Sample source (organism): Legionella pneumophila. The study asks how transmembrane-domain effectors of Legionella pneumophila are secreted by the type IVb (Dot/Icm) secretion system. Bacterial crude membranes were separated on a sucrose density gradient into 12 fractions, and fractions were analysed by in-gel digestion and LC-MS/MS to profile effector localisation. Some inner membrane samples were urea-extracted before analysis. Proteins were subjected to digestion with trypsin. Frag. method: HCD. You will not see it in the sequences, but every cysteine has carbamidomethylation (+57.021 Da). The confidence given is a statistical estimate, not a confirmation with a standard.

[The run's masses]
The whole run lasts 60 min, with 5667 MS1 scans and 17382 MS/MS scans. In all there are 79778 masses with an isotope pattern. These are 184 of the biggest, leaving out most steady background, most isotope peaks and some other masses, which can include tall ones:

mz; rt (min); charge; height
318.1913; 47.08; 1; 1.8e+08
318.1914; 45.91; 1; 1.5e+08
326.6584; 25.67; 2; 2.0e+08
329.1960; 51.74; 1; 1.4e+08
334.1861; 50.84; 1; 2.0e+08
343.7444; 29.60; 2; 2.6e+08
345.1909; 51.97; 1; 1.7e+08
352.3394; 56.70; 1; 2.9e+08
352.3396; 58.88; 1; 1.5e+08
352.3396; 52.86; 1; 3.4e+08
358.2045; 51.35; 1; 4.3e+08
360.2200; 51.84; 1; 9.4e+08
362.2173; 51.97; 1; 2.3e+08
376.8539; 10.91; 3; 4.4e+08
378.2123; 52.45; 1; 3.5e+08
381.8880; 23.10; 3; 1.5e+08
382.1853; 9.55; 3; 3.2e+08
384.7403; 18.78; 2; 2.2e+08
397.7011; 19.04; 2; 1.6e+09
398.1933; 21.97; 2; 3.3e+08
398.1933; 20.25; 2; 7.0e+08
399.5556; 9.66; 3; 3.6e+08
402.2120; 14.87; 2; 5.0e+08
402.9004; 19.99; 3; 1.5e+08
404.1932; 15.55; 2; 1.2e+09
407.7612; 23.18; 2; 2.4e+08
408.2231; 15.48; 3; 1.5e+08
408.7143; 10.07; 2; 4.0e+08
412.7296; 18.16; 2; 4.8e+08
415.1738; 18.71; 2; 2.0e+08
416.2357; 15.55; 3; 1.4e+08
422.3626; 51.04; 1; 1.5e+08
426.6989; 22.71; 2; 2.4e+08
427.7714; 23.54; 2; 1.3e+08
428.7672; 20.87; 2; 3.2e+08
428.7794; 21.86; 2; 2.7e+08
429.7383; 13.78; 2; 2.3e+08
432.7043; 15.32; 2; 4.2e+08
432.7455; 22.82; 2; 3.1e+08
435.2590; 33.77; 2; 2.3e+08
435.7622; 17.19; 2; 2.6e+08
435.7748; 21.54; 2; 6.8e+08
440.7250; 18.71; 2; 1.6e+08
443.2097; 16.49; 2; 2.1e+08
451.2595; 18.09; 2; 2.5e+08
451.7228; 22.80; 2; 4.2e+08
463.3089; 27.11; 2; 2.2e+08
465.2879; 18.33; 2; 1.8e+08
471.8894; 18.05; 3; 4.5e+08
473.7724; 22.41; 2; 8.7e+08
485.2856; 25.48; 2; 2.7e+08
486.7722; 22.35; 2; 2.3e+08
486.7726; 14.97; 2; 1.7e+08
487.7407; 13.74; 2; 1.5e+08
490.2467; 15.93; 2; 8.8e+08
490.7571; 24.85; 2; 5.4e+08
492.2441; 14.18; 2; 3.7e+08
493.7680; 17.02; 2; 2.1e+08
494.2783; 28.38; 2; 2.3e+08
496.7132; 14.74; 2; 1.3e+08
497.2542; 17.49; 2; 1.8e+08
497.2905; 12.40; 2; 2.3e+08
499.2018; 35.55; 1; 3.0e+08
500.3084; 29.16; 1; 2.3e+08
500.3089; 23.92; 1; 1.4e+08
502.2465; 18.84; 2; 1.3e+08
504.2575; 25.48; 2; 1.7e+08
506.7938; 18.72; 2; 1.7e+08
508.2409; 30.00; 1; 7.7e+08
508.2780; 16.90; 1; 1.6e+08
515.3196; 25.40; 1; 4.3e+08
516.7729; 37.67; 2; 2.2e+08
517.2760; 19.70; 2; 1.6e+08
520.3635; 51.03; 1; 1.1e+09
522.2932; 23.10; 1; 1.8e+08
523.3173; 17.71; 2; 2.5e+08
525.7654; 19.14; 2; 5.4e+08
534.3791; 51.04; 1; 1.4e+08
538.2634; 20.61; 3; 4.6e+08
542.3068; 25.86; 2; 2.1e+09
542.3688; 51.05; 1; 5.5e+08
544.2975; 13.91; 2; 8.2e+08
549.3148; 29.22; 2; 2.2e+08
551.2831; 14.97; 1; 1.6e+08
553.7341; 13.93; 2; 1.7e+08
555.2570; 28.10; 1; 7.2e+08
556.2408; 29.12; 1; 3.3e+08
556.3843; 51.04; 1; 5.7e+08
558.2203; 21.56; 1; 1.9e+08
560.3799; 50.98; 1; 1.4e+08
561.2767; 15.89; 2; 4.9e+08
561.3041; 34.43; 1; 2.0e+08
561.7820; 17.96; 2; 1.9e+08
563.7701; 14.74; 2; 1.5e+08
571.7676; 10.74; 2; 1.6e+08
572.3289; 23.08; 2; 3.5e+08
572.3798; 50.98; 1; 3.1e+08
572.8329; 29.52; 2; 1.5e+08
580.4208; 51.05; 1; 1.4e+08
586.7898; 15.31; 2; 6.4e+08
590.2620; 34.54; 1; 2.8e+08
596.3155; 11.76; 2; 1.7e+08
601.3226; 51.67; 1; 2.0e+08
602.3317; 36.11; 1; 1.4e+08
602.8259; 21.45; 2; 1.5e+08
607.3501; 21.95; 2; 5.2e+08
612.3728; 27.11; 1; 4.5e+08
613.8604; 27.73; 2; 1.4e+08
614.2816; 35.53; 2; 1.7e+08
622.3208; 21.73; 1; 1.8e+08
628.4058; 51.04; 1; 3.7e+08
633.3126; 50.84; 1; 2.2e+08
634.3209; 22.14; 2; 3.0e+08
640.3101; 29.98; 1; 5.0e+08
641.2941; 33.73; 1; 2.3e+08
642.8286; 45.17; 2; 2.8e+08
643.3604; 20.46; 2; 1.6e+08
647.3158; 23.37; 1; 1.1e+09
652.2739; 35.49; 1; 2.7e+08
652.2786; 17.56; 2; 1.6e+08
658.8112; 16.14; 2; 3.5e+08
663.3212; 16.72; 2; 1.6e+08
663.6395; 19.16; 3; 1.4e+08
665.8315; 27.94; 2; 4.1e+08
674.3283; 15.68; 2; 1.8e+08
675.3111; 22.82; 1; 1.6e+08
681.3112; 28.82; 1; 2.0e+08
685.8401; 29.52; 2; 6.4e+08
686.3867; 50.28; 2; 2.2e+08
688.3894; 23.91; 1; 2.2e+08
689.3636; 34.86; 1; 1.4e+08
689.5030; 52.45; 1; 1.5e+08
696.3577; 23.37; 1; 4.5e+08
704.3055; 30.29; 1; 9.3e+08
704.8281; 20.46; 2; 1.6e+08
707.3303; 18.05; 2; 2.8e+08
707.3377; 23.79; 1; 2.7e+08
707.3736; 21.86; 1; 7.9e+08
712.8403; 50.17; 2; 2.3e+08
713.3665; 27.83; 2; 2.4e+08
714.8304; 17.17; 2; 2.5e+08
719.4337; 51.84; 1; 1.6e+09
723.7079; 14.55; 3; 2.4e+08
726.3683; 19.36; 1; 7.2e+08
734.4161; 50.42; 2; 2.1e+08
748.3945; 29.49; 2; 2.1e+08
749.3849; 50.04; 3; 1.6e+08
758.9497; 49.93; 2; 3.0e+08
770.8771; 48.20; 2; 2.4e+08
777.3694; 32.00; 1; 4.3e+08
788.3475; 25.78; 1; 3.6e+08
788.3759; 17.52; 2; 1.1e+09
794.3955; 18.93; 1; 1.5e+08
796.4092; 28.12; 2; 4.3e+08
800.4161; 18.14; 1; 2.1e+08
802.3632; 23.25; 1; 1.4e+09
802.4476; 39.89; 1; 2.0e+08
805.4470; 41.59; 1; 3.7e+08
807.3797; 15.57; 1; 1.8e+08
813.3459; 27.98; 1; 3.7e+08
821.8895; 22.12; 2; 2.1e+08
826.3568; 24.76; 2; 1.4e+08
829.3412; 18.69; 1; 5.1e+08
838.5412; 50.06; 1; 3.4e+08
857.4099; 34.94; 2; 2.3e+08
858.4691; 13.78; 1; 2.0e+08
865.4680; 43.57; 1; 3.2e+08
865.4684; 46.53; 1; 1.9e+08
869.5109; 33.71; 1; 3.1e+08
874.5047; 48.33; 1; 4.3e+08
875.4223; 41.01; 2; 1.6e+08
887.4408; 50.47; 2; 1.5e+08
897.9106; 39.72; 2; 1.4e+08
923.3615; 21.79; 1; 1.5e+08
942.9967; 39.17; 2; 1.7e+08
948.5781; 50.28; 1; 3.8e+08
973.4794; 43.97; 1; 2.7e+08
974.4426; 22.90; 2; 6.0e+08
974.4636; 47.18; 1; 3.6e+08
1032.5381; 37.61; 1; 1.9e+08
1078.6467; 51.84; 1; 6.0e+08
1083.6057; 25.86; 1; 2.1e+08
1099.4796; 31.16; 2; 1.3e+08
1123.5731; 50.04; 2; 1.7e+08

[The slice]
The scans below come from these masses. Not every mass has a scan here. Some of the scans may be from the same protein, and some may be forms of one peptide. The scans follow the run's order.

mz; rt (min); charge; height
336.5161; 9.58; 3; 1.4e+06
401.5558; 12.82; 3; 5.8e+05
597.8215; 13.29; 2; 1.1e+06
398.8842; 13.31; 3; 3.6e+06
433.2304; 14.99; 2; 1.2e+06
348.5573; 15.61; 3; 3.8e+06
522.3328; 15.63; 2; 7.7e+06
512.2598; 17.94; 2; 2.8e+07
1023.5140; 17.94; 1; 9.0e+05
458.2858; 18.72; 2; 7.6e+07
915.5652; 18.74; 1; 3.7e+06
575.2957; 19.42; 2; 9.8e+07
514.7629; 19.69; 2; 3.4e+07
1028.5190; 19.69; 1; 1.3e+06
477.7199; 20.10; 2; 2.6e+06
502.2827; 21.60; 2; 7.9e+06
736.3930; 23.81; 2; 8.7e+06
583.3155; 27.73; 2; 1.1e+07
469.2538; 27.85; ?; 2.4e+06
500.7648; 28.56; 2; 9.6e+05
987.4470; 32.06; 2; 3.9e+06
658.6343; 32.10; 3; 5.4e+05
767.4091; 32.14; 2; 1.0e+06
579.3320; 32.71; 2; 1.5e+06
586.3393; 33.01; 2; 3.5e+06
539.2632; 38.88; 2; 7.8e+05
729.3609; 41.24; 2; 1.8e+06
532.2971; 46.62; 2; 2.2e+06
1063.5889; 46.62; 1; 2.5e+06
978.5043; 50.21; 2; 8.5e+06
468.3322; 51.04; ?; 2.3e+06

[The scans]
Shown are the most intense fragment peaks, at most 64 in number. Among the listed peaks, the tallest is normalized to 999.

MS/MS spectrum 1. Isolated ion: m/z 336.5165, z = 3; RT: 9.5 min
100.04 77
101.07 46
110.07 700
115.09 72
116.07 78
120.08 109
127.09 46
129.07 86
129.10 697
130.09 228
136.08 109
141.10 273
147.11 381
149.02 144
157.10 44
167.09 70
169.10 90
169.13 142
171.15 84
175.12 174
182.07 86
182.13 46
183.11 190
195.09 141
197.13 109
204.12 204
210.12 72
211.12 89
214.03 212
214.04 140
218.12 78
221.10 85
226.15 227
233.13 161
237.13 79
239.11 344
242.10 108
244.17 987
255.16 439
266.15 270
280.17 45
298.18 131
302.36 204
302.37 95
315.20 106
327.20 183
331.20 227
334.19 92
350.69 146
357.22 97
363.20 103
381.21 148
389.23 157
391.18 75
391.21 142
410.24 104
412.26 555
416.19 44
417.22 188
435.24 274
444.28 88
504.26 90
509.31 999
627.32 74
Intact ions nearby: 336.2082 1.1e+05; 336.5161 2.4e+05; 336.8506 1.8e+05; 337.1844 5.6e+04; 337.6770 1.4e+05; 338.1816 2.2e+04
Top hit: M(ox)ITHPPAPK 0.99
Protein: IcmL protein (icmL, Q6QFU5)
Fragment matches: 147.11 is y1 | 244.17 is y2 | 315.20 is y3 | 412.26 is y4 | 509.31 is y5 | 255.16 is y5++ | 129.10 is y1-H2O | 130.09 is y1-NH3 | 226.15 is y2-H2O | 298.18 is y3-NH3 | 197.13 is b2-CH4SO | 435.24 is b4-CH4SO | 233.13 is a2 | 266.15 is PPA internal | 363.20 is PPAP internal | 110.07 is immonium H

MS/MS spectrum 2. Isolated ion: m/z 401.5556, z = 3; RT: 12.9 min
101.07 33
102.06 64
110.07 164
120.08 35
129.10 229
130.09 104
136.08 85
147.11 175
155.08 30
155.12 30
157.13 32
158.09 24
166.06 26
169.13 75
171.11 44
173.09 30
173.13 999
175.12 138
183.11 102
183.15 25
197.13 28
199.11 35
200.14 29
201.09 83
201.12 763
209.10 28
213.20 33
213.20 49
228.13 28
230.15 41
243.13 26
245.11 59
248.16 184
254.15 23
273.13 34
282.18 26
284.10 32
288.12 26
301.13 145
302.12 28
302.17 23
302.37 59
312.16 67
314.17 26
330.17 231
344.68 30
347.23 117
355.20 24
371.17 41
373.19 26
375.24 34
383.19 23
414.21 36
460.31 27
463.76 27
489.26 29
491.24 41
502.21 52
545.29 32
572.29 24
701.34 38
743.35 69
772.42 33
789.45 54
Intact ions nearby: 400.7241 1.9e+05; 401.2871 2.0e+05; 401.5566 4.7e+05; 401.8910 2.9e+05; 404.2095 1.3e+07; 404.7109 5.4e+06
Top hit: LYHSQNLVTK 0.99
Protein: Ferrochelatase (hemH, Q5ZYE7)
Fragment matches: 147.11 is y1 | 248.16 is y2 | 347.23 is y3 | 460.31 is y4 | 789.45 is y7 | 463.76 is y8++ | 545.29 is y9++ | 414.21 is b3 | 743.35 is b6 | 129.10 is y1-H2O | 130.09 is y1-NH3 | 230.15 is y2-H2O | 772.42 is y7-NH3 | 101.07 is immonium Q | 110.07 is immonium H | 136.08 is immonium Y

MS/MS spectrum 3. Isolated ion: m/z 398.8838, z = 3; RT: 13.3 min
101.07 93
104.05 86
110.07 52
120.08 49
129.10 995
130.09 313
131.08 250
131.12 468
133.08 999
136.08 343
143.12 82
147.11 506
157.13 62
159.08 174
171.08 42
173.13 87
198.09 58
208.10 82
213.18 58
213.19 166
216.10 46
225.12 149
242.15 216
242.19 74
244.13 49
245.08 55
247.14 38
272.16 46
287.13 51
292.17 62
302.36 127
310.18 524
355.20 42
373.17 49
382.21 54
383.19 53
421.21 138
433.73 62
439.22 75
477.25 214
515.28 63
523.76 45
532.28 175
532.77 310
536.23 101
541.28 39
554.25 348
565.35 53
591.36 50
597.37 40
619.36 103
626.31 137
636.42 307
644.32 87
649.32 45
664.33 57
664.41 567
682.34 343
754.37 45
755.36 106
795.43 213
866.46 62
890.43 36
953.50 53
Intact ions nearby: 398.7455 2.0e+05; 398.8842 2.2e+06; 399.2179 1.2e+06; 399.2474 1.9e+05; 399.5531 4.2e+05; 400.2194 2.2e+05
Top hit: LQSALKDEYK 0.99
Protein: Ferrochelatase (hemH, Q5ZYE7)
Fragment matches: 147.11 is y1 | 310.18 is y2 | 439.22 is y3 | 554.25 is y4 | 682.34 is y5 | 795.43 is y6 | 866.46 is y7 | 433.73 is y7++ | 953.50 is y8 | 477.25 is y8++ | 541.28 is y9++ | 242.15 is b2 | 129.10 is y1-H2O | 130.09 is y1-NH3 | 292.17 is y2-H2O | 421.21 is y3-H2O | 536.23 is y4-H2O | 664.33 is y5-H2O | 532.28 is y9-H2O++ | 532.77 is y9-NH3++ | 225.12 is b2-NH3 | 382.21 is b4-H2O | 383.19 is b4-NH3 | 131.08 is SA-CO internal | 159.08 is SA internal | 198.09 is QS-H2O internal | 216.10 is QS internal | 242.19 is LK internal | 244.13 is KD internal | 245.08 is DE internal | 272.16 is SAL internal | 287.13 is QSA internal | 373.17 is KDE internal | 101.07 is immonium Q | 136.08 is immonium Y

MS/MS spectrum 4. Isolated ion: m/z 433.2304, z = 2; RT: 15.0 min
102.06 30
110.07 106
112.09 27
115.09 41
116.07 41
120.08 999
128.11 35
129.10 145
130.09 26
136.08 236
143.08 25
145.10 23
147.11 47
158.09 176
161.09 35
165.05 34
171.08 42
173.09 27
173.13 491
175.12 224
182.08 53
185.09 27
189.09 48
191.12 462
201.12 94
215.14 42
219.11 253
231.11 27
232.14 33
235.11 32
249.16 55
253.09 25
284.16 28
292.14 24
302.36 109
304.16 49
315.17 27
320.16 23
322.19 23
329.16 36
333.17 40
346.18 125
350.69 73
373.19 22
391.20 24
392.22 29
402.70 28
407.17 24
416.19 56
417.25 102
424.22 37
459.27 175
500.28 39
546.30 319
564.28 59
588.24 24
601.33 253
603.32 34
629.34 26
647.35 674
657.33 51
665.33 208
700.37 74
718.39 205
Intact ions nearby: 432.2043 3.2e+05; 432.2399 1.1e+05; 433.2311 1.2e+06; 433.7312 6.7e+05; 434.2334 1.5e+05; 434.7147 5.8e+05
Top hit: FATSINGR 0.99
Protein: IcmL protein (icmL, Q6QFU5)
Fragment matches: 175.12 is y1 | 232.14 is y2 | 346.18 is y3 | 459.27 is y4 | 546.30 is y5 | 647.35 is y6 | 718.39 is y7 | 219.11 is b2 | 320.16 is b3 | 158.09 is y1-NH3 | 329.16 is y3-NH3 | 629.34 is y6-H2O | 315.17 is y6-H2O++ | 700.37 is y7-H2O | 350.69 is y7-H2O++ | 191.12 is a2 | 424.22 is precursor-H2O++ | 145.10 is AT-CO internal | 161.09 is TS-CO internal | 171.08 is TS-H2O internal | 173.09 is AT internal | 173.13 is SI-CO internal | 189.09 is TS internal | 201.12 is SI internal | 112.09 is immonium R-NH3 | 120.08 is immonium F

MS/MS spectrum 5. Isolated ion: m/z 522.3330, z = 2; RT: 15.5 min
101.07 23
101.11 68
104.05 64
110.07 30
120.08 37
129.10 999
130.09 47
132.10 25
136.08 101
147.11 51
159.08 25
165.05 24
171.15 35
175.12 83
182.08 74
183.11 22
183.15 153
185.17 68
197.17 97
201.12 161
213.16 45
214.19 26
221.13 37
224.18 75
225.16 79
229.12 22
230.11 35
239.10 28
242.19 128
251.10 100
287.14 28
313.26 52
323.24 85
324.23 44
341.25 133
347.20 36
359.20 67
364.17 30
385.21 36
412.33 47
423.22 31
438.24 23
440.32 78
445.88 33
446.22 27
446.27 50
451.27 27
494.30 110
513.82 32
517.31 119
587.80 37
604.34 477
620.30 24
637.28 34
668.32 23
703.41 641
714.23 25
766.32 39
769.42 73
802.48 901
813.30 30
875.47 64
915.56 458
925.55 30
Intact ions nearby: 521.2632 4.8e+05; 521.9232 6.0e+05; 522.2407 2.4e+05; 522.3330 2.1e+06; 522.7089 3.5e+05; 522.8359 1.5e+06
Top hit: KLVVSAVATR 0.99
Protein: IcmL protein (icmL, Q6QFU5)
Fragment matches: 175.12 is y1 | 347.20 is y3 | 446.27 is y4 | 517.31 is y5 | 604.34 is y6 | 703.41 is y7 | 802.48 is y8 | 915.56 is y9 | 242.19 is b2 | 341.25 is b3 | 440.32 is b4 | 224.18 is b2-H2O | 225.16 is b2-NH3 | 323.24 is b3-H2O | 324.23 is b3-NH3 | 101.11 is a1 | 214.19 is a2 | 313.26 is a3 | 412.33 is a4 | 513.82 is precursor-NH3++ | 159.08 is SA internal | 185.17 is LV-CO internal | 213.16 is LV internal

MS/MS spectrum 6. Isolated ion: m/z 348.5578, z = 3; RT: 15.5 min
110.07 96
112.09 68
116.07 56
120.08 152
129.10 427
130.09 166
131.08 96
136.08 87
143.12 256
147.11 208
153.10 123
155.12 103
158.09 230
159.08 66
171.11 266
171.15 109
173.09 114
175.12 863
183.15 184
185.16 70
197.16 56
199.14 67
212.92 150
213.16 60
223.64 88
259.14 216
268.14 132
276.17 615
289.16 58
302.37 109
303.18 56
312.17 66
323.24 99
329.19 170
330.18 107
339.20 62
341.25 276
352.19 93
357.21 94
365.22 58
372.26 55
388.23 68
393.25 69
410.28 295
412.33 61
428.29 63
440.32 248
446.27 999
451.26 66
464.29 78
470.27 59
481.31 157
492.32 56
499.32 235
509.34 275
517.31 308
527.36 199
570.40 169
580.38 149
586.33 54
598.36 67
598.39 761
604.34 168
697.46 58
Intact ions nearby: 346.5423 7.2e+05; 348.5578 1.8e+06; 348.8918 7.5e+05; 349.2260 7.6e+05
The same neutral mass as scan 5, at another charge and at about the same time. The peaks in common include scan 5's b3, b4, y1, y4, y5 and y6.
Top hit: KLVVSAVATR 0.99
Protein: IcmL protein (icmL, Q6QFU5)
Fragment matches: 175.12 is y1 | 276.17 is y2 | 446.27 is y4 | 223.64 is y4++ | 517.31 is y5 | 604.34 is y6 | 341.25 is b3 | 440.32 is b4 | 527.36 is b5 | 598.39 is b6 | 697.46 is b7 | 158.09 is y1-NH3 | 259.14 is y2-NH3 | 329.19 is y3-H2O | 330.18 is y3-NH3 | 586.33 is y6-H2O | 323.24 is b3-H2O | 509.34 is b5-H2O | 580.38 is b6-H2O | 412.33 is a4 | 570.40 is a6 | 131.08 is SA-CO internal | 143.12 is AV-CO internal | 159.08 is SA internal | 171.11 is AV internal | 171.15 is VV-CO internal | 173.09 is AT internal | 185.16 is LV-CO internal | 199.14 is VV internal | 213.16 is LV internal | 357.21 is VVSA internal | 112.09 is immonium R-NH3

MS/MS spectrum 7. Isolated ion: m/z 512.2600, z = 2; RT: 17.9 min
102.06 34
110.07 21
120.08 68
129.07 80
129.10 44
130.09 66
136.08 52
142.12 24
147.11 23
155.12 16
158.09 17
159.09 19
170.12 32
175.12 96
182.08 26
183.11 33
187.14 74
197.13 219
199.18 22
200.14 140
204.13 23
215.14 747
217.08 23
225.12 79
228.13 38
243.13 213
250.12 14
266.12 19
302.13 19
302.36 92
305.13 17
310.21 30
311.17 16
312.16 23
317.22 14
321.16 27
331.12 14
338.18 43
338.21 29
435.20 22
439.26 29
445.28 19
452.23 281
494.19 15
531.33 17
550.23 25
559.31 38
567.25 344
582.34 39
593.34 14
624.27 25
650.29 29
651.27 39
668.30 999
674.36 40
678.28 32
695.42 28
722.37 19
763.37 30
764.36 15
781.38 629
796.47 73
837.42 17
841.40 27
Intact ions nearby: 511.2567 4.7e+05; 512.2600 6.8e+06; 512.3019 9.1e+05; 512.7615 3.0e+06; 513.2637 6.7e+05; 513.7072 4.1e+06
Top hit: EIITDNYR 0.99
Protein: DUF3421 domain-containing protein (JBK99_11680, A0A129DEE6)
Fragment matches: 175.12 is y1 | 338.18 is y2 | 452.23 is y3 | 567.25 is y4 | 668.30 is y5 | 781.38 is y6 | 243.13 is b2 | 158.09 is y1-NH3 | 321.16 is y2-NH3 | 435.20 is y3-NH3 | 550.23 is y4-NH3 | 650.29 is y5-H2O | 651.27 is y5-NH3 | 763.37 is y6-H2O | 764.36 is y6-NH3 | 225.12 is b2-H2O | 338.21 is b3-H2O | 439.26 is b4-H2O | 102.06 is a1 | 215.14 is a2 | 217.08 is TD internal | 331.12 is TDN internal | 494.19 is TDNY internal | 136.08 is immonium Y

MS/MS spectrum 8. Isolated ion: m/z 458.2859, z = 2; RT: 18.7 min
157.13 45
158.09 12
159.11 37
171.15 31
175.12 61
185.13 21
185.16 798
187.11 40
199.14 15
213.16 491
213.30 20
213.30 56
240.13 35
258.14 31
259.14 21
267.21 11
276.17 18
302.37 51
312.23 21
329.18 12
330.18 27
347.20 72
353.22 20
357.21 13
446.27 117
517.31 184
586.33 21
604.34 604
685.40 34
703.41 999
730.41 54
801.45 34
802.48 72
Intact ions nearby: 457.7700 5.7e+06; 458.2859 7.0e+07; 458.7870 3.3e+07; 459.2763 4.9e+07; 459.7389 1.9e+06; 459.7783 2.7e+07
Against scan 5, the neutral mass is about 128.09 Da lighter. The peaks in common include scan 5's y1, y3, y4, y5, y6, y7 and y8. Moved by the same mass: that scan's b3 to 213.16 (b2 here), b4 to 312.23 (b3 here).
Top hit: LVVSAVATR 0.99
Protein: IcmL protein (icmL, Q6QFU5)
Fragment matches: 175.12 is y1 | 276.17 is y2 | 347.20 is y3 | 446.27 is y4 | 517.31 is y5 | 604.34 is y6 | 703.41 is y7 | 802.48 is y8 | 213.16 is b2 | 312.23 is b3 | 158.09 is y1-NH3 | 259.14 is y2-NH3 | 330.18 is y3-NH3 | 586.33 is y6-H2O | 685.40 is y7-H2O | 185.16 is a2 | 159.11 is VS-CO internal | 171.15 is VV-CO internal | 187.11 is VS internal | 199.14 is VV internal | 240.13 is VSA-H2O internal | 258.14 is VSA internal | 329.18 is SAVA internal | 357.21 is VVSA internal

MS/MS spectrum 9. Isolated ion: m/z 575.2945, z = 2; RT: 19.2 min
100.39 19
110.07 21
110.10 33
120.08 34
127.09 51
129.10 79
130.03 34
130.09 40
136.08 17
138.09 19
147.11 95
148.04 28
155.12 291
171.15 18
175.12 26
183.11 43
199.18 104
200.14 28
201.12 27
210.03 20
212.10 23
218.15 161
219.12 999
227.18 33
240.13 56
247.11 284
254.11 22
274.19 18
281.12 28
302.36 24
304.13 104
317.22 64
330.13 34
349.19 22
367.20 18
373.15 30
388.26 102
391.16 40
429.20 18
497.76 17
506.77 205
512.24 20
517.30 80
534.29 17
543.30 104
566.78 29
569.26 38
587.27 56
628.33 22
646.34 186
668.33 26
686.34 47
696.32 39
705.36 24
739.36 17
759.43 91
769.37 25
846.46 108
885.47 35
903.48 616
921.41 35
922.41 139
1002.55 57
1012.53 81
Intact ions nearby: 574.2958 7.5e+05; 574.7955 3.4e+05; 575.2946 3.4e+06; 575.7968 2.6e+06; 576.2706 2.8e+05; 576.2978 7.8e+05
Top hit: M(ox)VSLDAELQK 0.65 or none of these 0.35
Protein: Conjugal transfer protein TrbF (JBK99_06980, A0AAP9BYC7), if the peptide is right
Fragment matches: 147.11 is y1 | 388.26 is y3 | 517.30 is y4 | 903.48 is y8 | 1002.55 is y9 | 247.11 is b2 | 129.10 is y1-H2O | 130.09 is y1-NH3 | 686.34 is y6-NH3 | 885.47 is y8-H2O | 183.11 is b2-CH4SO | 219.12 is a2 | 543.30 is precursor-CH4SO++ | 566.78 is precursor-NH3++ | 201.12 is SL internal | 429.20 is LDAE internal

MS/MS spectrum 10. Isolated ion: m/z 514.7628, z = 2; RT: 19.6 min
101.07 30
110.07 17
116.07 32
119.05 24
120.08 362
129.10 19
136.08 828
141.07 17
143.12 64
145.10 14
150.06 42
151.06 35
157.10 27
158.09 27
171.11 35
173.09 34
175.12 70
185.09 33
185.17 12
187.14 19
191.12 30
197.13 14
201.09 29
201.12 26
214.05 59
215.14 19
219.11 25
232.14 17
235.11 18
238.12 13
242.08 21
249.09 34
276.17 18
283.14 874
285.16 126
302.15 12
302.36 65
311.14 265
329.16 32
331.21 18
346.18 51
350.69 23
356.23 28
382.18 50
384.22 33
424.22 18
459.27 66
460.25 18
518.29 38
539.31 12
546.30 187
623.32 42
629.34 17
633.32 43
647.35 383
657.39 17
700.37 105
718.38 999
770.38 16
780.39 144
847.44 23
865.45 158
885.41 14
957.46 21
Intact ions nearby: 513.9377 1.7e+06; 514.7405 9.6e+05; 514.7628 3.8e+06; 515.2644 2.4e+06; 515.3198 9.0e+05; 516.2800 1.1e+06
Relative to scan 4, the neutral mass is about 163.06 Da heavier. The peaks in common include scan 4's y1, y2, y3, y4, y5, y6 and y7. Shifted by that mass: scan 4's b2 to 382.18 (b3 here).
Top hit: YFATSINGR 0.99
Protein: IcmL protein (icmL, Q6QFU5)
Fragment matches: 175.12 is y1 | 232.14 is y2 | 346.18 is y3 | 459.27 is y4 | 546.30 is y5 | 647.35 is y6 | 718.38 is y7 | 865.45 is y8 | 311.14 is b2 | 382.18 is b3 | 158.09 is y1-NH3 | 329.16 is y3-NH3 | 629.34 is y6-H2O | 700.37 is y7-H2O | 350.69 is y7-H2O++ | 847.44 is y8-H2O | 424.22 is y8-H2O++ | 283.14 is a2 | 145.10 is AT-CO internal | 173.09 is AT internal | 191.12 is FA-CO internal | 201.12 is SI internal | 219.11 is FA internal | 285.16 is ING internal | 120.08 is immonium F | 136.08 is immonium Y

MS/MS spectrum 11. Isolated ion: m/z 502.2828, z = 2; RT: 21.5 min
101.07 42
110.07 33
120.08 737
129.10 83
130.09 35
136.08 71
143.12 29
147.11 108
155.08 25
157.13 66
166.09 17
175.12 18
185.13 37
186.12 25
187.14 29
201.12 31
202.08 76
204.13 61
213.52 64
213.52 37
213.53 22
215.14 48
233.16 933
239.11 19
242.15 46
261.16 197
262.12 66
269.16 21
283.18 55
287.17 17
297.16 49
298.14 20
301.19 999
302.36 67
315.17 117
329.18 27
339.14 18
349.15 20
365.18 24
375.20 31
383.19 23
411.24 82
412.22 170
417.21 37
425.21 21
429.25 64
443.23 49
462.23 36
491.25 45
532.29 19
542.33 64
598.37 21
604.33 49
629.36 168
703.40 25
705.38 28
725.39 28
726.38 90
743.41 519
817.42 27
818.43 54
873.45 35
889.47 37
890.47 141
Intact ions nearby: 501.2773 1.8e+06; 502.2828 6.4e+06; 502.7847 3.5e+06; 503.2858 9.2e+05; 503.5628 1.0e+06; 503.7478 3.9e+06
Top hit: LFNSIQPGK 0.99
Protein: DUF3421 domain-containing protein (JBK99_11680, A0A129DEE6)
Fragment matches: 147.11 is y1 | 204.13 is y2 | 301.19 is y3 | 429.25 is y4 | 542.33 is y5 | 629.36 is y6 | 743.41 is y7 | 890.47 is y8 | 261.16 is b2 | 375.20 is b3 | 462.23 is b4 | 129.10 is y1-H2O | 130.09 is y1-NH3 | 186.12 is y2-H2O | 283.18 is y3-H2O | 411.24 is y4-H2O | 412.22 is y4-NH3 | 725.39 is y7-H2O | 726.38 is y7-NH3 | 873.45 is y8-NH3 | 233.16 is a2 | 155.08 is PG internal | 201.12 is SI internal | 202.08 is NS internal | 242.15 is IQ internal | 262.12 is FN internal | 297.16 is NSI-H2O internal | 315.17 is NSI internal | 329.18 is SIQ internal | 349.15 is FNS internal | 443.23 is NSIQ internal | 101.07 is immonium Q | 120.08 is immonium F

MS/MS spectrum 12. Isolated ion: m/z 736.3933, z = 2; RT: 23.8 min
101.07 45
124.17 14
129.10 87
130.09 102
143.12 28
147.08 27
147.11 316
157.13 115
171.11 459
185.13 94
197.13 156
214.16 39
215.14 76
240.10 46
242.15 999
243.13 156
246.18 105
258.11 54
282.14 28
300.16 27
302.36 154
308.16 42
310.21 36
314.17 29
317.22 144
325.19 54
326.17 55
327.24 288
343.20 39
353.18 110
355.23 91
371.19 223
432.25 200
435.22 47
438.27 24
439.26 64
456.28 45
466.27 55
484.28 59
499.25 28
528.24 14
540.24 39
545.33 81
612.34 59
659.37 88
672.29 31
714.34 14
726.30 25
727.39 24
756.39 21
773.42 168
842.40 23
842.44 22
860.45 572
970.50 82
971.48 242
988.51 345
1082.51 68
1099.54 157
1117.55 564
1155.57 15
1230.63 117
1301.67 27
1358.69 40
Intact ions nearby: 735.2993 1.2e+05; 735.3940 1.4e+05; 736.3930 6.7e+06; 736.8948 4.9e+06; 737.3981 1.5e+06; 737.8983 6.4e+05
Top hit: LGALEQSNNLDAVK 0.99
Protein: IcmL protein (icmL, Q6QFU5)
Fragment matches: 147.11 is y1 | 246.18 is y2 | 317.22 is y3 | 432.25 is y4 | 545.33 is y5 | 659.37 is y6 | 773.42 is y7 | 860.45 is y8 | 988.51 is y9 | 1117.55 is y10 | 1230.63 is y11 | 1301.67 is y12 | 1358.69 is y13 | 171.11 is b2 | 242.15 is b3 | 355.23 is b4 | 484.28 is b5 | 612.34 is b6 | 1155.57 is b11 | 129.10 is y1-H2O | 130.09 is y1-NH3 | 756.39 is y7-NH3 | 842.44 is y8-H2O | 970.50 is y9-H2O | 971.48 is y9-NH3 | 1099.54 is y10-H2O | 466.27 is b5-H2O | 143.12 is a2 | 214.16 is a3 | 327.24 is a4 | 456.28 is a5 | 727.39 is precursor-H2O++ | 157.13 is AL-CO internal | 185.13 is AL internal | 215.14 is LE-CO internal | 240.10 is EQ-H2O internal | 243.13 is LE internal | 258.11 is EQ internal | 300.16 is LDA internal | 314.17 is ALE internal | 353.18 is LEQ-H2O internal | 371.19 is LEQ internal | 101.07 is immonium Q

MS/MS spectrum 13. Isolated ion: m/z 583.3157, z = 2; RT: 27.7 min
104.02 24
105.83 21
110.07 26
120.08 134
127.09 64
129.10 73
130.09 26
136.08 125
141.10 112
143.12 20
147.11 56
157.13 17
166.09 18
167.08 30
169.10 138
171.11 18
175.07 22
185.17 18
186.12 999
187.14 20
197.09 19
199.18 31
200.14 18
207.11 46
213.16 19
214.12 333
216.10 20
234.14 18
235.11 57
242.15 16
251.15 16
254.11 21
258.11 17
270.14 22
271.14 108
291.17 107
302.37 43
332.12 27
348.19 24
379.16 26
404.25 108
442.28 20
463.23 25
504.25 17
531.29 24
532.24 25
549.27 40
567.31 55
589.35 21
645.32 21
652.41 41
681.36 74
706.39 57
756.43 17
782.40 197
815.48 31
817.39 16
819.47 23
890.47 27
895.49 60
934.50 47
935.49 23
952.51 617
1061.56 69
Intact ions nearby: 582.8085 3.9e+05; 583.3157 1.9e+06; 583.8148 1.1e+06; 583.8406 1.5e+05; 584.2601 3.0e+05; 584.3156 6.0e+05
Top hit: NVGLTNYLGSK 0.99
Protein: Uncharacterized protein (JBJ86_11090, A0A131ML88)
Fragment matches: 147.11 is y1 | 234.14 is y2 | 291.17 is y3 | 404.25 is y4 | 567.31 is y5 | 681.36 is y6 | 782.40 is y7 | 895.49 is y8 | 952.51 is y9 | 214.12 is b2 | 271.14 is b3 | 129.10 is y1-H2O | 130.09 is y1-NH3 | 934.50 is y9-H2O | 935.49 is y9-NH3 | 197.09 is b2-NH3 | 254.11 is b3-NH3 | 186.12 is a2 | 143.12 is GL-CO internal | 171.11 is GL internal | 216.10 is TN internal | 379.16 is TNY internal | 136.08 is immonium Y

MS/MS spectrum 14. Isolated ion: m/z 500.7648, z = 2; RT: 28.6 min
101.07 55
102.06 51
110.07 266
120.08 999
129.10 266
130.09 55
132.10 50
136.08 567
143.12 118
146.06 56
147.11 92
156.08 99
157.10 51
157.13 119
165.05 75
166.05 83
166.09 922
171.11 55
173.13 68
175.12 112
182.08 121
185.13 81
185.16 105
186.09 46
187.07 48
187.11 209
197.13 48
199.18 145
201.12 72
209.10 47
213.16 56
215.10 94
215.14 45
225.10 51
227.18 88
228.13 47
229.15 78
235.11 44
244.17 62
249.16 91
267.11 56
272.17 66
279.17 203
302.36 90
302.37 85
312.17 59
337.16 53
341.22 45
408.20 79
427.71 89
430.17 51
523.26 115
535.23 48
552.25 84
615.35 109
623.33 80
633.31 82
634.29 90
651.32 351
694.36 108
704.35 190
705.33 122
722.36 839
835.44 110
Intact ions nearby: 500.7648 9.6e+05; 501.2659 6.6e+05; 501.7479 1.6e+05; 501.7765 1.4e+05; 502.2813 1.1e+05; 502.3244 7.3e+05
Top hit: QAHASGVALF 0.99
Protein: 3-deoxy-D-manno-octulosonic acid transferase (JBJ86_05695, A0AAN5PH34)
Fragment matches: 166.09 is y1 | 279.17 is y2 | 337.16 is b3 | 408.20 is b4 | 552.25 is b6 | 651.32 is b7 | 722.36 is b8 | 835.44 is b9 | 535.23 is b6-NH3 | 633.31 is b7-H2O | 634.29 is b7-NH3 | 704.35 is b8-H2O | 705.33 is b8-NH3 | 101.07 is a1 | 623.33 is a7 | 694.36 is a8 | 129.10 is GV-CO internal | 143.12 is VA-CO internal | 157.10 is GV internal | 157.13 is AL-CO internal | 171.11 is VA internal | 185.13 is AL internal | 209.10 is AH internal | 228.13 is GVA internal | 341.22 is GVAL internal | 110.07 is immonium H | 120.08 is immonium F

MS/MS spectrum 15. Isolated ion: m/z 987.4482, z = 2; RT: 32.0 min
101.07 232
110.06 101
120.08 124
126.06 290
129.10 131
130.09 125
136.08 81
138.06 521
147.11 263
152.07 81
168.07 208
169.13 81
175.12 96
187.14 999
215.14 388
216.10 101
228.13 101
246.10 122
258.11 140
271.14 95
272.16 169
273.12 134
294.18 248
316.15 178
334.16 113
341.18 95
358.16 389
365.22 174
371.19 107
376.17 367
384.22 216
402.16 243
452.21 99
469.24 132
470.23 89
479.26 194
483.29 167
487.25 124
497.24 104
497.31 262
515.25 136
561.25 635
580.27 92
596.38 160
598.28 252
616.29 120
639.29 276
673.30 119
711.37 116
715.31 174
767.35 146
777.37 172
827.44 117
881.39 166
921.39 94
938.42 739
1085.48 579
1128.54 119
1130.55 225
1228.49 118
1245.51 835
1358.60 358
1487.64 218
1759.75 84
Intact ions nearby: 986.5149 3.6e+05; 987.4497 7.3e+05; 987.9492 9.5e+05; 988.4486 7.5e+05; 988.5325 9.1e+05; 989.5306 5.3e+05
Top hit: TIGSQELCFGNQCNAFK 0.99
Protein: Uncharacterized protein (JBJ86_11090, A0A131ML88)
Fragment matches: 147.11 is y1 | 294.18 is y2 | 365.22 is y3 | 479.26 is y4 | 639.29 is y5 | 767.35 is y6 | 881.39 is y7 | 938.42 is y8 | 1085.48 is y9 | 1245.51 is y10 | 1358.60 is y11 | 1487.64 is y12 | 1759.75 is y15 | 215.14 is b2 | 272.16 is b3 | 487.25 is b5 | 616.29 is b6 | 129.10 is y1-H2O | 130.09 is y1-NH3 | 921.39 is y8-NH3 | 1228.49 is y10-NH3 | 341.18 is b4-H2O | 469.24 is b5-H2O | 470.23 is b5-NH3 | 598.28 is b6-H2O | 711.37 is b7-H2O | 187.14 is a2 | 216.10 is SQ internal | 258.11 is QE internal | 273.12 is GSQ internal | 371.19 is QEL internal | 402.16 is GSQE internal | 101.07 is immonium Q | 120.08 is immonium F

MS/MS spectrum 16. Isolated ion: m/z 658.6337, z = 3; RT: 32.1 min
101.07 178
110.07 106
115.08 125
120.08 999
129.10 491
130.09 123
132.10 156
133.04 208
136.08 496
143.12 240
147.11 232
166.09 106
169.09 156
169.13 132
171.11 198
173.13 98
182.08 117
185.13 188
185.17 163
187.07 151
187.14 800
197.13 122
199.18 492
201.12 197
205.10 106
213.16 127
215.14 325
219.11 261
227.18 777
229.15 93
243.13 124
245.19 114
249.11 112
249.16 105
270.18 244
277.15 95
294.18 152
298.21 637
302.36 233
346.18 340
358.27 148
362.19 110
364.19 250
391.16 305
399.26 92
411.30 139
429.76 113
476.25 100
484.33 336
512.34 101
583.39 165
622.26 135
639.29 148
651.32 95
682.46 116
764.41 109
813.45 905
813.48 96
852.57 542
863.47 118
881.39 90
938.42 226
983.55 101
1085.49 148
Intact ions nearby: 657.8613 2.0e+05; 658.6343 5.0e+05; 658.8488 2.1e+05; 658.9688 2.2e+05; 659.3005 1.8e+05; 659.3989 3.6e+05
The same neutral mass as scan 15, in a different charge state and at about the same time. Shared peaks include that scan's b2, y1, y2, y5, y7, y8 and y9.
Top hit: TIGSQELCFGNQCNAFK 0.90
Protein: Uncharacterized protein (JBJ86_11090, A0A131ML88)
Fragment matches: 147.11 is y1 | 294.18 is y2 | 639.29 is y5 | 881.39 is y7 | 938.42 is y8 | 1085.49 is y9 | 215.14 is b2 | 129.10 is y1-H2O | 130.09 is y1-NH3 | 277.15 is y2-NH3 | 622.26 is y5-NH3 | 197.13 is b2-H2O | 187.14 is a2 | 101.07 is immonium Q | 120.08 is immonium F | 133.04 is immonium C(cam)

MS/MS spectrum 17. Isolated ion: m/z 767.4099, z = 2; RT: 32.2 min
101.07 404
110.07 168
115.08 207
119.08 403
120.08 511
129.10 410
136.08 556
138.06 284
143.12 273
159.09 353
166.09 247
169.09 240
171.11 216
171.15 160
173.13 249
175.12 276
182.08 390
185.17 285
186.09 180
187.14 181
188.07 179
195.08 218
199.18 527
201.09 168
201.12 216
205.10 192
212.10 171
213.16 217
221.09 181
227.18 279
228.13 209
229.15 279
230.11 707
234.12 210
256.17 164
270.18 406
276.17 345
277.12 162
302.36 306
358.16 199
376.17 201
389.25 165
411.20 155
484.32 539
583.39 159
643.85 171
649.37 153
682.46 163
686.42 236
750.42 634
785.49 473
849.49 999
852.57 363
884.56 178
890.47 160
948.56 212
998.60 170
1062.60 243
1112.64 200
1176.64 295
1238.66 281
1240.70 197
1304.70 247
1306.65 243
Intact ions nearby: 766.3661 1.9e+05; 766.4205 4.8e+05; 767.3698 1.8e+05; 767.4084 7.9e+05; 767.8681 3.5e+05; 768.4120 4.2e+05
Top hit: TQQNNVVTM(ox)LITR 0.99
Protein: IcmL protein (icmL, Q6QFU5)
Fragment matches: 175.12 is y1 | 276.17 is y2 | 389.25 is y3 | 649.37 is y5 | 750.42 is y6 | 849.49 is y7 | 948.56 is y8 | 1062.60 is y9 | 1176.64 is y10 | 1304.70 is y11 | 230.11 is b2 | 484.32 is y4-H2O | 686.42 is y6-CH4SO | 785.49 is y7-CH4SO | 884.56 is y8-CH4SO | 998.60 is y9-CH4SO | 1112.64 is y10-CH4SO | 1240.70 is y11-CH4SO | 643.85 is y11-H2O++ | 212.10 is b2-H2O | 101.07 is immonium Q

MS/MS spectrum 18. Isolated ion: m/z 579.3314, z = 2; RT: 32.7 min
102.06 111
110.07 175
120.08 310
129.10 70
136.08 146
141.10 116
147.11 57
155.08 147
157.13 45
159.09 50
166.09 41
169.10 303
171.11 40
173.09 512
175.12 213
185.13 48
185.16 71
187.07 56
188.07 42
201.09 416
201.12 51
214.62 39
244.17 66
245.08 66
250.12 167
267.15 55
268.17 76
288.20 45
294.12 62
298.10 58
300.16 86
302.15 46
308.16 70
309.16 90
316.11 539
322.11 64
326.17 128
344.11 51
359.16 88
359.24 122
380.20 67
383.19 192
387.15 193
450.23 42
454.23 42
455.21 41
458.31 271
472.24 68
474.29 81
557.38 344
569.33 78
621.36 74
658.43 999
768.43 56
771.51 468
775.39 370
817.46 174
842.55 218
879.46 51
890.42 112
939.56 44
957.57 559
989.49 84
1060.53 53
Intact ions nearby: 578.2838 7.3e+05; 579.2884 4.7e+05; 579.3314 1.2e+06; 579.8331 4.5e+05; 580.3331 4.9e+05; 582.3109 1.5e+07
Top hit: AEDALTVVALR 0.99
Protein: IcmL protein (icmL, Q6QFU5)
Fragment matches: 175.12 is y1 | 288.20 is y2 | 359.24 is y3 | 458.31 is y4 | 557.38 is y5 | 658.43 is y6 | 771.51 is y7 | 842.55 is y8 | 957.57 is y9 | 201.09 is b2 | 316.11 is b3 | 387.15 is b4 | 939.56 is y9-H2O | 298.10 is b3-H2O | 173.09 is a2 | 359.16 is a4 | 157.13 is AL-CO internal | 171.11 is VA internal | 185.13 is AL internal | 187.07 is DA internal | 201.12 is TV internal | 245.08 is ED internal | 300.16 is DAL internal | 102.06 is immonium E

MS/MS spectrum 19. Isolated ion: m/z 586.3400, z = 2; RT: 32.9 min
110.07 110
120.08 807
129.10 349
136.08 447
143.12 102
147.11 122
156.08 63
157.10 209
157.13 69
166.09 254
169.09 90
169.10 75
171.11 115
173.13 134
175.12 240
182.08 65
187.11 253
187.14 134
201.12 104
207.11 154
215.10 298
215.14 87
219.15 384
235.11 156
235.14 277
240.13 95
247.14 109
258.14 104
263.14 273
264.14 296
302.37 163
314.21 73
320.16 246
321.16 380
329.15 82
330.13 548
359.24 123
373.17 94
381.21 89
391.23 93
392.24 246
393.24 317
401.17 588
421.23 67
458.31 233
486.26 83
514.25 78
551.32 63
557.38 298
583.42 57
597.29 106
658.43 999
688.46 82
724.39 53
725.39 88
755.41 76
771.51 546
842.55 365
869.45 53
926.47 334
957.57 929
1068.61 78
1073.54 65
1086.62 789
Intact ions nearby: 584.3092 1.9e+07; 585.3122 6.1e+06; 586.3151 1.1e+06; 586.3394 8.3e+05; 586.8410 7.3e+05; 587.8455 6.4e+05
Against scan 18, the neutral mass is about 14.02 Da heavier. The peaks in common include that scan's y1, y3, y4, y5, y6, y7, y8 and y9. Moved by the same mass: that scan's b2 to 215.10, b3 to 330.13, b4 to 401.17.
Top hit: AE(me)DALTVVALR 0.75 or none of these 0.25
Protein: IcmL protein (icmL, Q6QFU5), if the peptide is right
Fragment matches: 175.12 is y1 | 359.24 is y3 | 458.31 is y4 | 557.38 is y5 | 658.43 is y6 | 771.51 is y7 | 842.55 is y8 | 957.57 is y9 | 215.10 is b2 | 330.13 is b3 | 401.17 is b4 | 514.25 is b5 | 597.29 is b6-H2O | 187.11 is a2 | 373.17 is a4 | 486.26 is a5 | 314.21 is LTV internal

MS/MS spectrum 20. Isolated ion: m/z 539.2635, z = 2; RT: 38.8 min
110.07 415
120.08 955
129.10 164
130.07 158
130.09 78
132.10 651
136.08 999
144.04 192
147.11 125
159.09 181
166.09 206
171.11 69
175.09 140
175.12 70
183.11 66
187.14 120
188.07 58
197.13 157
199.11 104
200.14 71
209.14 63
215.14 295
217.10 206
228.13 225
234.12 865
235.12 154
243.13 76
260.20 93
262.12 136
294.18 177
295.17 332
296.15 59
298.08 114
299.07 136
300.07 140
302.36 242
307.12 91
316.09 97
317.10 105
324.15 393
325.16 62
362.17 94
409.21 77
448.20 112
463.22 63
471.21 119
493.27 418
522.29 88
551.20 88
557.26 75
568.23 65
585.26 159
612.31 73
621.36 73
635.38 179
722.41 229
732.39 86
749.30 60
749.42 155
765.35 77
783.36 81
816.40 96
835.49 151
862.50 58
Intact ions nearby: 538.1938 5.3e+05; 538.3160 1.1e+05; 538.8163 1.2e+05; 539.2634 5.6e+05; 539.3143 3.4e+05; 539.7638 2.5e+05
Top hit: NFWHPTYL 0.95
Protein: Uncharacterized protein (JBJ86_11090, A0A131ML88)
Fragment matches: 132.10 is y1 | 295.17 is y2 | 493.27 is y4 | 816.40 is y6 | 262.12 is b2 | 448.20 is b3 | 585.26 is b4 | 783.36 is b6 | 612.31 is y5-H2O | 568.23 is b4-NH3 | 765.35 is b6-H2O | 234.12 is a2 | 557.26 is a4 | 171.11 is PT-CO internal | 199.11 is PT internal | 235.12 is HP internal | 296.15 is WH-CO internal | 324.15 is WH internal | 362.17 is PTY internal | 471.21 is FWH internal | 110.07 is immonium H | 120.08 is immonium F | 136.08 is immonium Y | 159.09 is immonium W

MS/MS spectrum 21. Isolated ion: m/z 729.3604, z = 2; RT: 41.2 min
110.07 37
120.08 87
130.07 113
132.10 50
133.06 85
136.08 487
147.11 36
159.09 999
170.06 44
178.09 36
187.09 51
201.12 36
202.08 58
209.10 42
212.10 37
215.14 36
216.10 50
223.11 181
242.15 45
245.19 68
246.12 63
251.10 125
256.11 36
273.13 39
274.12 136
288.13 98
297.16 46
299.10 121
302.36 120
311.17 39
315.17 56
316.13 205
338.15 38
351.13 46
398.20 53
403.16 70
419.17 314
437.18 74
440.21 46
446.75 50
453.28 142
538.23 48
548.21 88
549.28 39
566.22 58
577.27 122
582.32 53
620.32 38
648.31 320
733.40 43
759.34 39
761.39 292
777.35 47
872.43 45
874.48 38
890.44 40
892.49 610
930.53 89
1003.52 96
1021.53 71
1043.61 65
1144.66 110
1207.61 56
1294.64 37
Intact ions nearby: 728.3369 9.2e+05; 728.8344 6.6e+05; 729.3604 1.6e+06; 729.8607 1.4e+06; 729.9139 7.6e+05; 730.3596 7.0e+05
Top hit: YSWEPNVEHALL 0.99
Protein: DUF3421 domain-containing protein (JBK99_11680, A0A129DEE6)
Fragment matches: 132.10 is y1 | 245.19 is y2 | 453.28 is y4 | 582.32 is y5 | 892.49 is y8 | 446.75 is y8++ | 1021.53 is y9 | 1207.61 is y10 | 1294.64 is y11 | 251.10 is b2 | 437.18 is b3 | 566.22 is b4 | 874.48 is y8-H2O | 1003.52 is y9-H2O | 419.17 is b3-H2O | 548.21 is b4-H2O | 223.11 is a2 | 538.23 is a4 | 209.10 is HA internal | 212.10 is PN internal | 246.12 is SW-CO internal | 256.11 is SW-H2O internal | 274.12 is SW internal | 288.13 is WE-CO internal | 311.17 is PNV internal | 316.13 is WE internal | 338.15 is EHA internal | 403.16 is SWE internal | 440.21 is EPNV internal | 577.27 is PNVEH internal | 648.31 is PNVEHA internal | 110.07 is immonium H | 136.08 is immonium Y | 159.09 is immonium W

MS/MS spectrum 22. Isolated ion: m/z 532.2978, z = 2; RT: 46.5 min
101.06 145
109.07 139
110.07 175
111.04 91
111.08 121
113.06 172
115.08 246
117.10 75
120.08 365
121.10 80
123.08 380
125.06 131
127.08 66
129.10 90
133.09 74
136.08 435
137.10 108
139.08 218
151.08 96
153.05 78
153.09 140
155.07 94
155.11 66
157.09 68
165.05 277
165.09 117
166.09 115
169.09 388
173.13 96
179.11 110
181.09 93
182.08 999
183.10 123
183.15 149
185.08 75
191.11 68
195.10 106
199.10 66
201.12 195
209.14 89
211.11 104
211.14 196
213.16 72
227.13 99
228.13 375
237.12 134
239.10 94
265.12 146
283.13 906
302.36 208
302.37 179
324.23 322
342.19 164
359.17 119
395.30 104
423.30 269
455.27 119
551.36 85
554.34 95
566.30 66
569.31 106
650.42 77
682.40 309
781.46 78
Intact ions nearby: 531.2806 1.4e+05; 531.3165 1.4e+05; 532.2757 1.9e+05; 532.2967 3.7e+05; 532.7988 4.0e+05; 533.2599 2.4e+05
Top hit: VQMPILVTY 0.99
Protein: IcmL protein (icmL, Q6QFU5)
Fragment matches: 182.08 is y1 | 283.13 is y2 | 228.13 is b2 | 359.17 is b3 | 569.31 is b5 | 682.40 is b6 | 781.46 is b7 | 265.12 is y2-H2O | 211.11 is b2-NH3 | 324.23 is PIL internal | 342.19 is MPI internal | 423.30 is PILV internal | 455.27 is MPIL internal | 136.08 is immonium Y

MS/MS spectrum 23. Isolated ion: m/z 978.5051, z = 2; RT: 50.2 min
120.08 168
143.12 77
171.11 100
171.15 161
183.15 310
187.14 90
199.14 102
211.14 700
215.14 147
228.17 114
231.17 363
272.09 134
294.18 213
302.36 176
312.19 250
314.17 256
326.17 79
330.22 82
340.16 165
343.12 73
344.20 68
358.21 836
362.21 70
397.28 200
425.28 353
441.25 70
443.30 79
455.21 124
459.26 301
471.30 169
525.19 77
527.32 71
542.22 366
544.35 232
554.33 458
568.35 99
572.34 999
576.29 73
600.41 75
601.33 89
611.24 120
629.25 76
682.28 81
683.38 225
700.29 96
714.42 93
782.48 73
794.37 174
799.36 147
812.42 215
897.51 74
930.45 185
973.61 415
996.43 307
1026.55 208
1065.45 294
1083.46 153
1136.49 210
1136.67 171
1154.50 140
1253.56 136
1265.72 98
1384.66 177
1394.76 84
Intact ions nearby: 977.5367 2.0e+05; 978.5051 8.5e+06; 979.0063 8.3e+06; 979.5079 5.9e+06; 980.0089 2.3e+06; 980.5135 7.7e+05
Top hit: ITPLFPLDEPNQSDSAVL 0.90
Protein: IcmL protein (icmL, Q6QFU5)
Fragment matches: 231.17 is y2 | 930.45 is y9 | 1384.66 is y13 | 215.14 is b2 | 312.19 is b3 | 425.28 is b4 | 572.34 is b5 | 782.48 is b7 | 897.51 is b8 | 1026.55 is b9 | 294.18 is b3-H2O | 554.33 is b5-H2O | 187.14 is a2 | 397.28 is a4 | 544.35 is a5 | 326.17 is PLD internal | 340.16 is PNQ internal | 358.21 is PLF internal | 455.21 is PLDE internal | 459.26 is TPLF internal | 471.30 is LFPL internal | 542.22 is PNQSD internal | 568.35 is PLFPL internal | 629.25 is PNQSDS internal | 683.38 is PLFPLD internal | 120.08 is immonium F

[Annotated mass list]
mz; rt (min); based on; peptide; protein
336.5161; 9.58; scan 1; M(ox)ITHPPAPK; icmL
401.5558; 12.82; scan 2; LYHSQNLVTK; hemH
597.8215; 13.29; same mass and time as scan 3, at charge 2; LQSALKDEYK; hemH
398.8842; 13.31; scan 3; LQSALKDEYK; hemH
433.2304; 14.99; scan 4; FATSINGR; icmL
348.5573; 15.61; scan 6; KLVVSAVATR; icmL
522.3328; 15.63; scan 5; KLVVSAVATR; icmL
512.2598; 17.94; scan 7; EIITDNYR; DUF3421 domain-containing protein (A0A129DEE6)
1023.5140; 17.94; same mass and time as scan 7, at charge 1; EIITDNYR; DUF3421 domain-containing protein (A0A129DEE6)
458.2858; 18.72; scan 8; LVVSAVATR; icmL
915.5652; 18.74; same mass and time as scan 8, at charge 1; LVVSAVATR; icmL
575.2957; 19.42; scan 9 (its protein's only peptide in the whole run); M(ox)VSLDAELQK (uncertain); Conjugal transfer protein TrbF (A0AAP9BYC7), if the peptide is right (rests on one peptide)
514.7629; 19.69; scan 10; YFATSINGR; icmL
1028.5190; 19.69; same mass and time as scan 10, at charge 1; YFATSINGR; icmL
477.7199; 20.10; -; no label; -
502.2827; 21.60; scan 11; LFNSIQPGK; DUF3421 domain-containing protein (A0A129DEE6)
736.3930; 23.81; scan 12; LGALEQSNNLDAVK; icmL
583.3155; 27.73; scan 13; NVGLTNYLGSK; Uncharacterized protein (A0A131ML88)
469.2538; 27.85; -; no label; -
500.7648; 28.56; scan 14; QAHASGVALF; 3-deoxy-D-manno-octulosonic acid transferase (A0AAN5PH34)
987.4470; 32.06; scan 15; TIGSQELCFGNQCNAFK; Uncharacterized protein (A0A131ML88)
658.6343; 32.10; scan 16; TIGSQELCFGNQCNAFK; Uncharacterized protein (A0A131ML88)
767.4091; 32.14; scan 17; TQQNNVVTM(ox)LITR; icmL
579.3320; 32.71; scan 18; AEDALTVVALR; icmL
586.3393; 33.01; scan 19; AE(me)DALTVVALR (uncertain); icmL, if the peptide is right
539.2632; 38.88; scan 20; NFWHPTYL; Uncharacterized protein (A0A131ML88)
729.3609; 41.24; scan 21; YSWEPNVEHALL; DUF3421 domain-containing protein (A0A129DEE6)
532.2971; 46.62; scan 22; VQMPILVTY; icmL
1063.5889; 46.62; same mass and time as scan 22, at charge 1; VQMPILVTY; icmL
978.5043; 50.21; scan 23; ITPLFPLDEPNQSDSAVL; icmL
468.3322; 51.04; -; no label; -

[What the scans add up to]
- Scans 1, 4, 5, 6, 8, 10, 12, 17, 18, 22 and 23: 10 peptides of IcmL protein (icmL, Q6QFU5). These scans cover residues 2-12, 44-79, 117-130, 133-142, 160-168 and 175-187 of its 212 residues. Scan 19 may belong here too.
- Scans 2 and 3: 2 peptides of Ferrochelatase (hemH, Q5ZYE7). These scans cover residues 74-93 of its 331 residues.
- Scans 7, 11 and 21: 3 peptides of DUF3421 domain-containing protein (JBK99_11680, A0A129DEE6). These scans cover residues 53-61, 94-105 and 146-153 of its 181 residues.
- Scans 13, 15, 16 and 20: 3 peptides of Uncharacterized protein (JBJ86_11090, A0A131ML88). These scans cover residues 33-40, 79-89 and 175-191 of its 197 residues.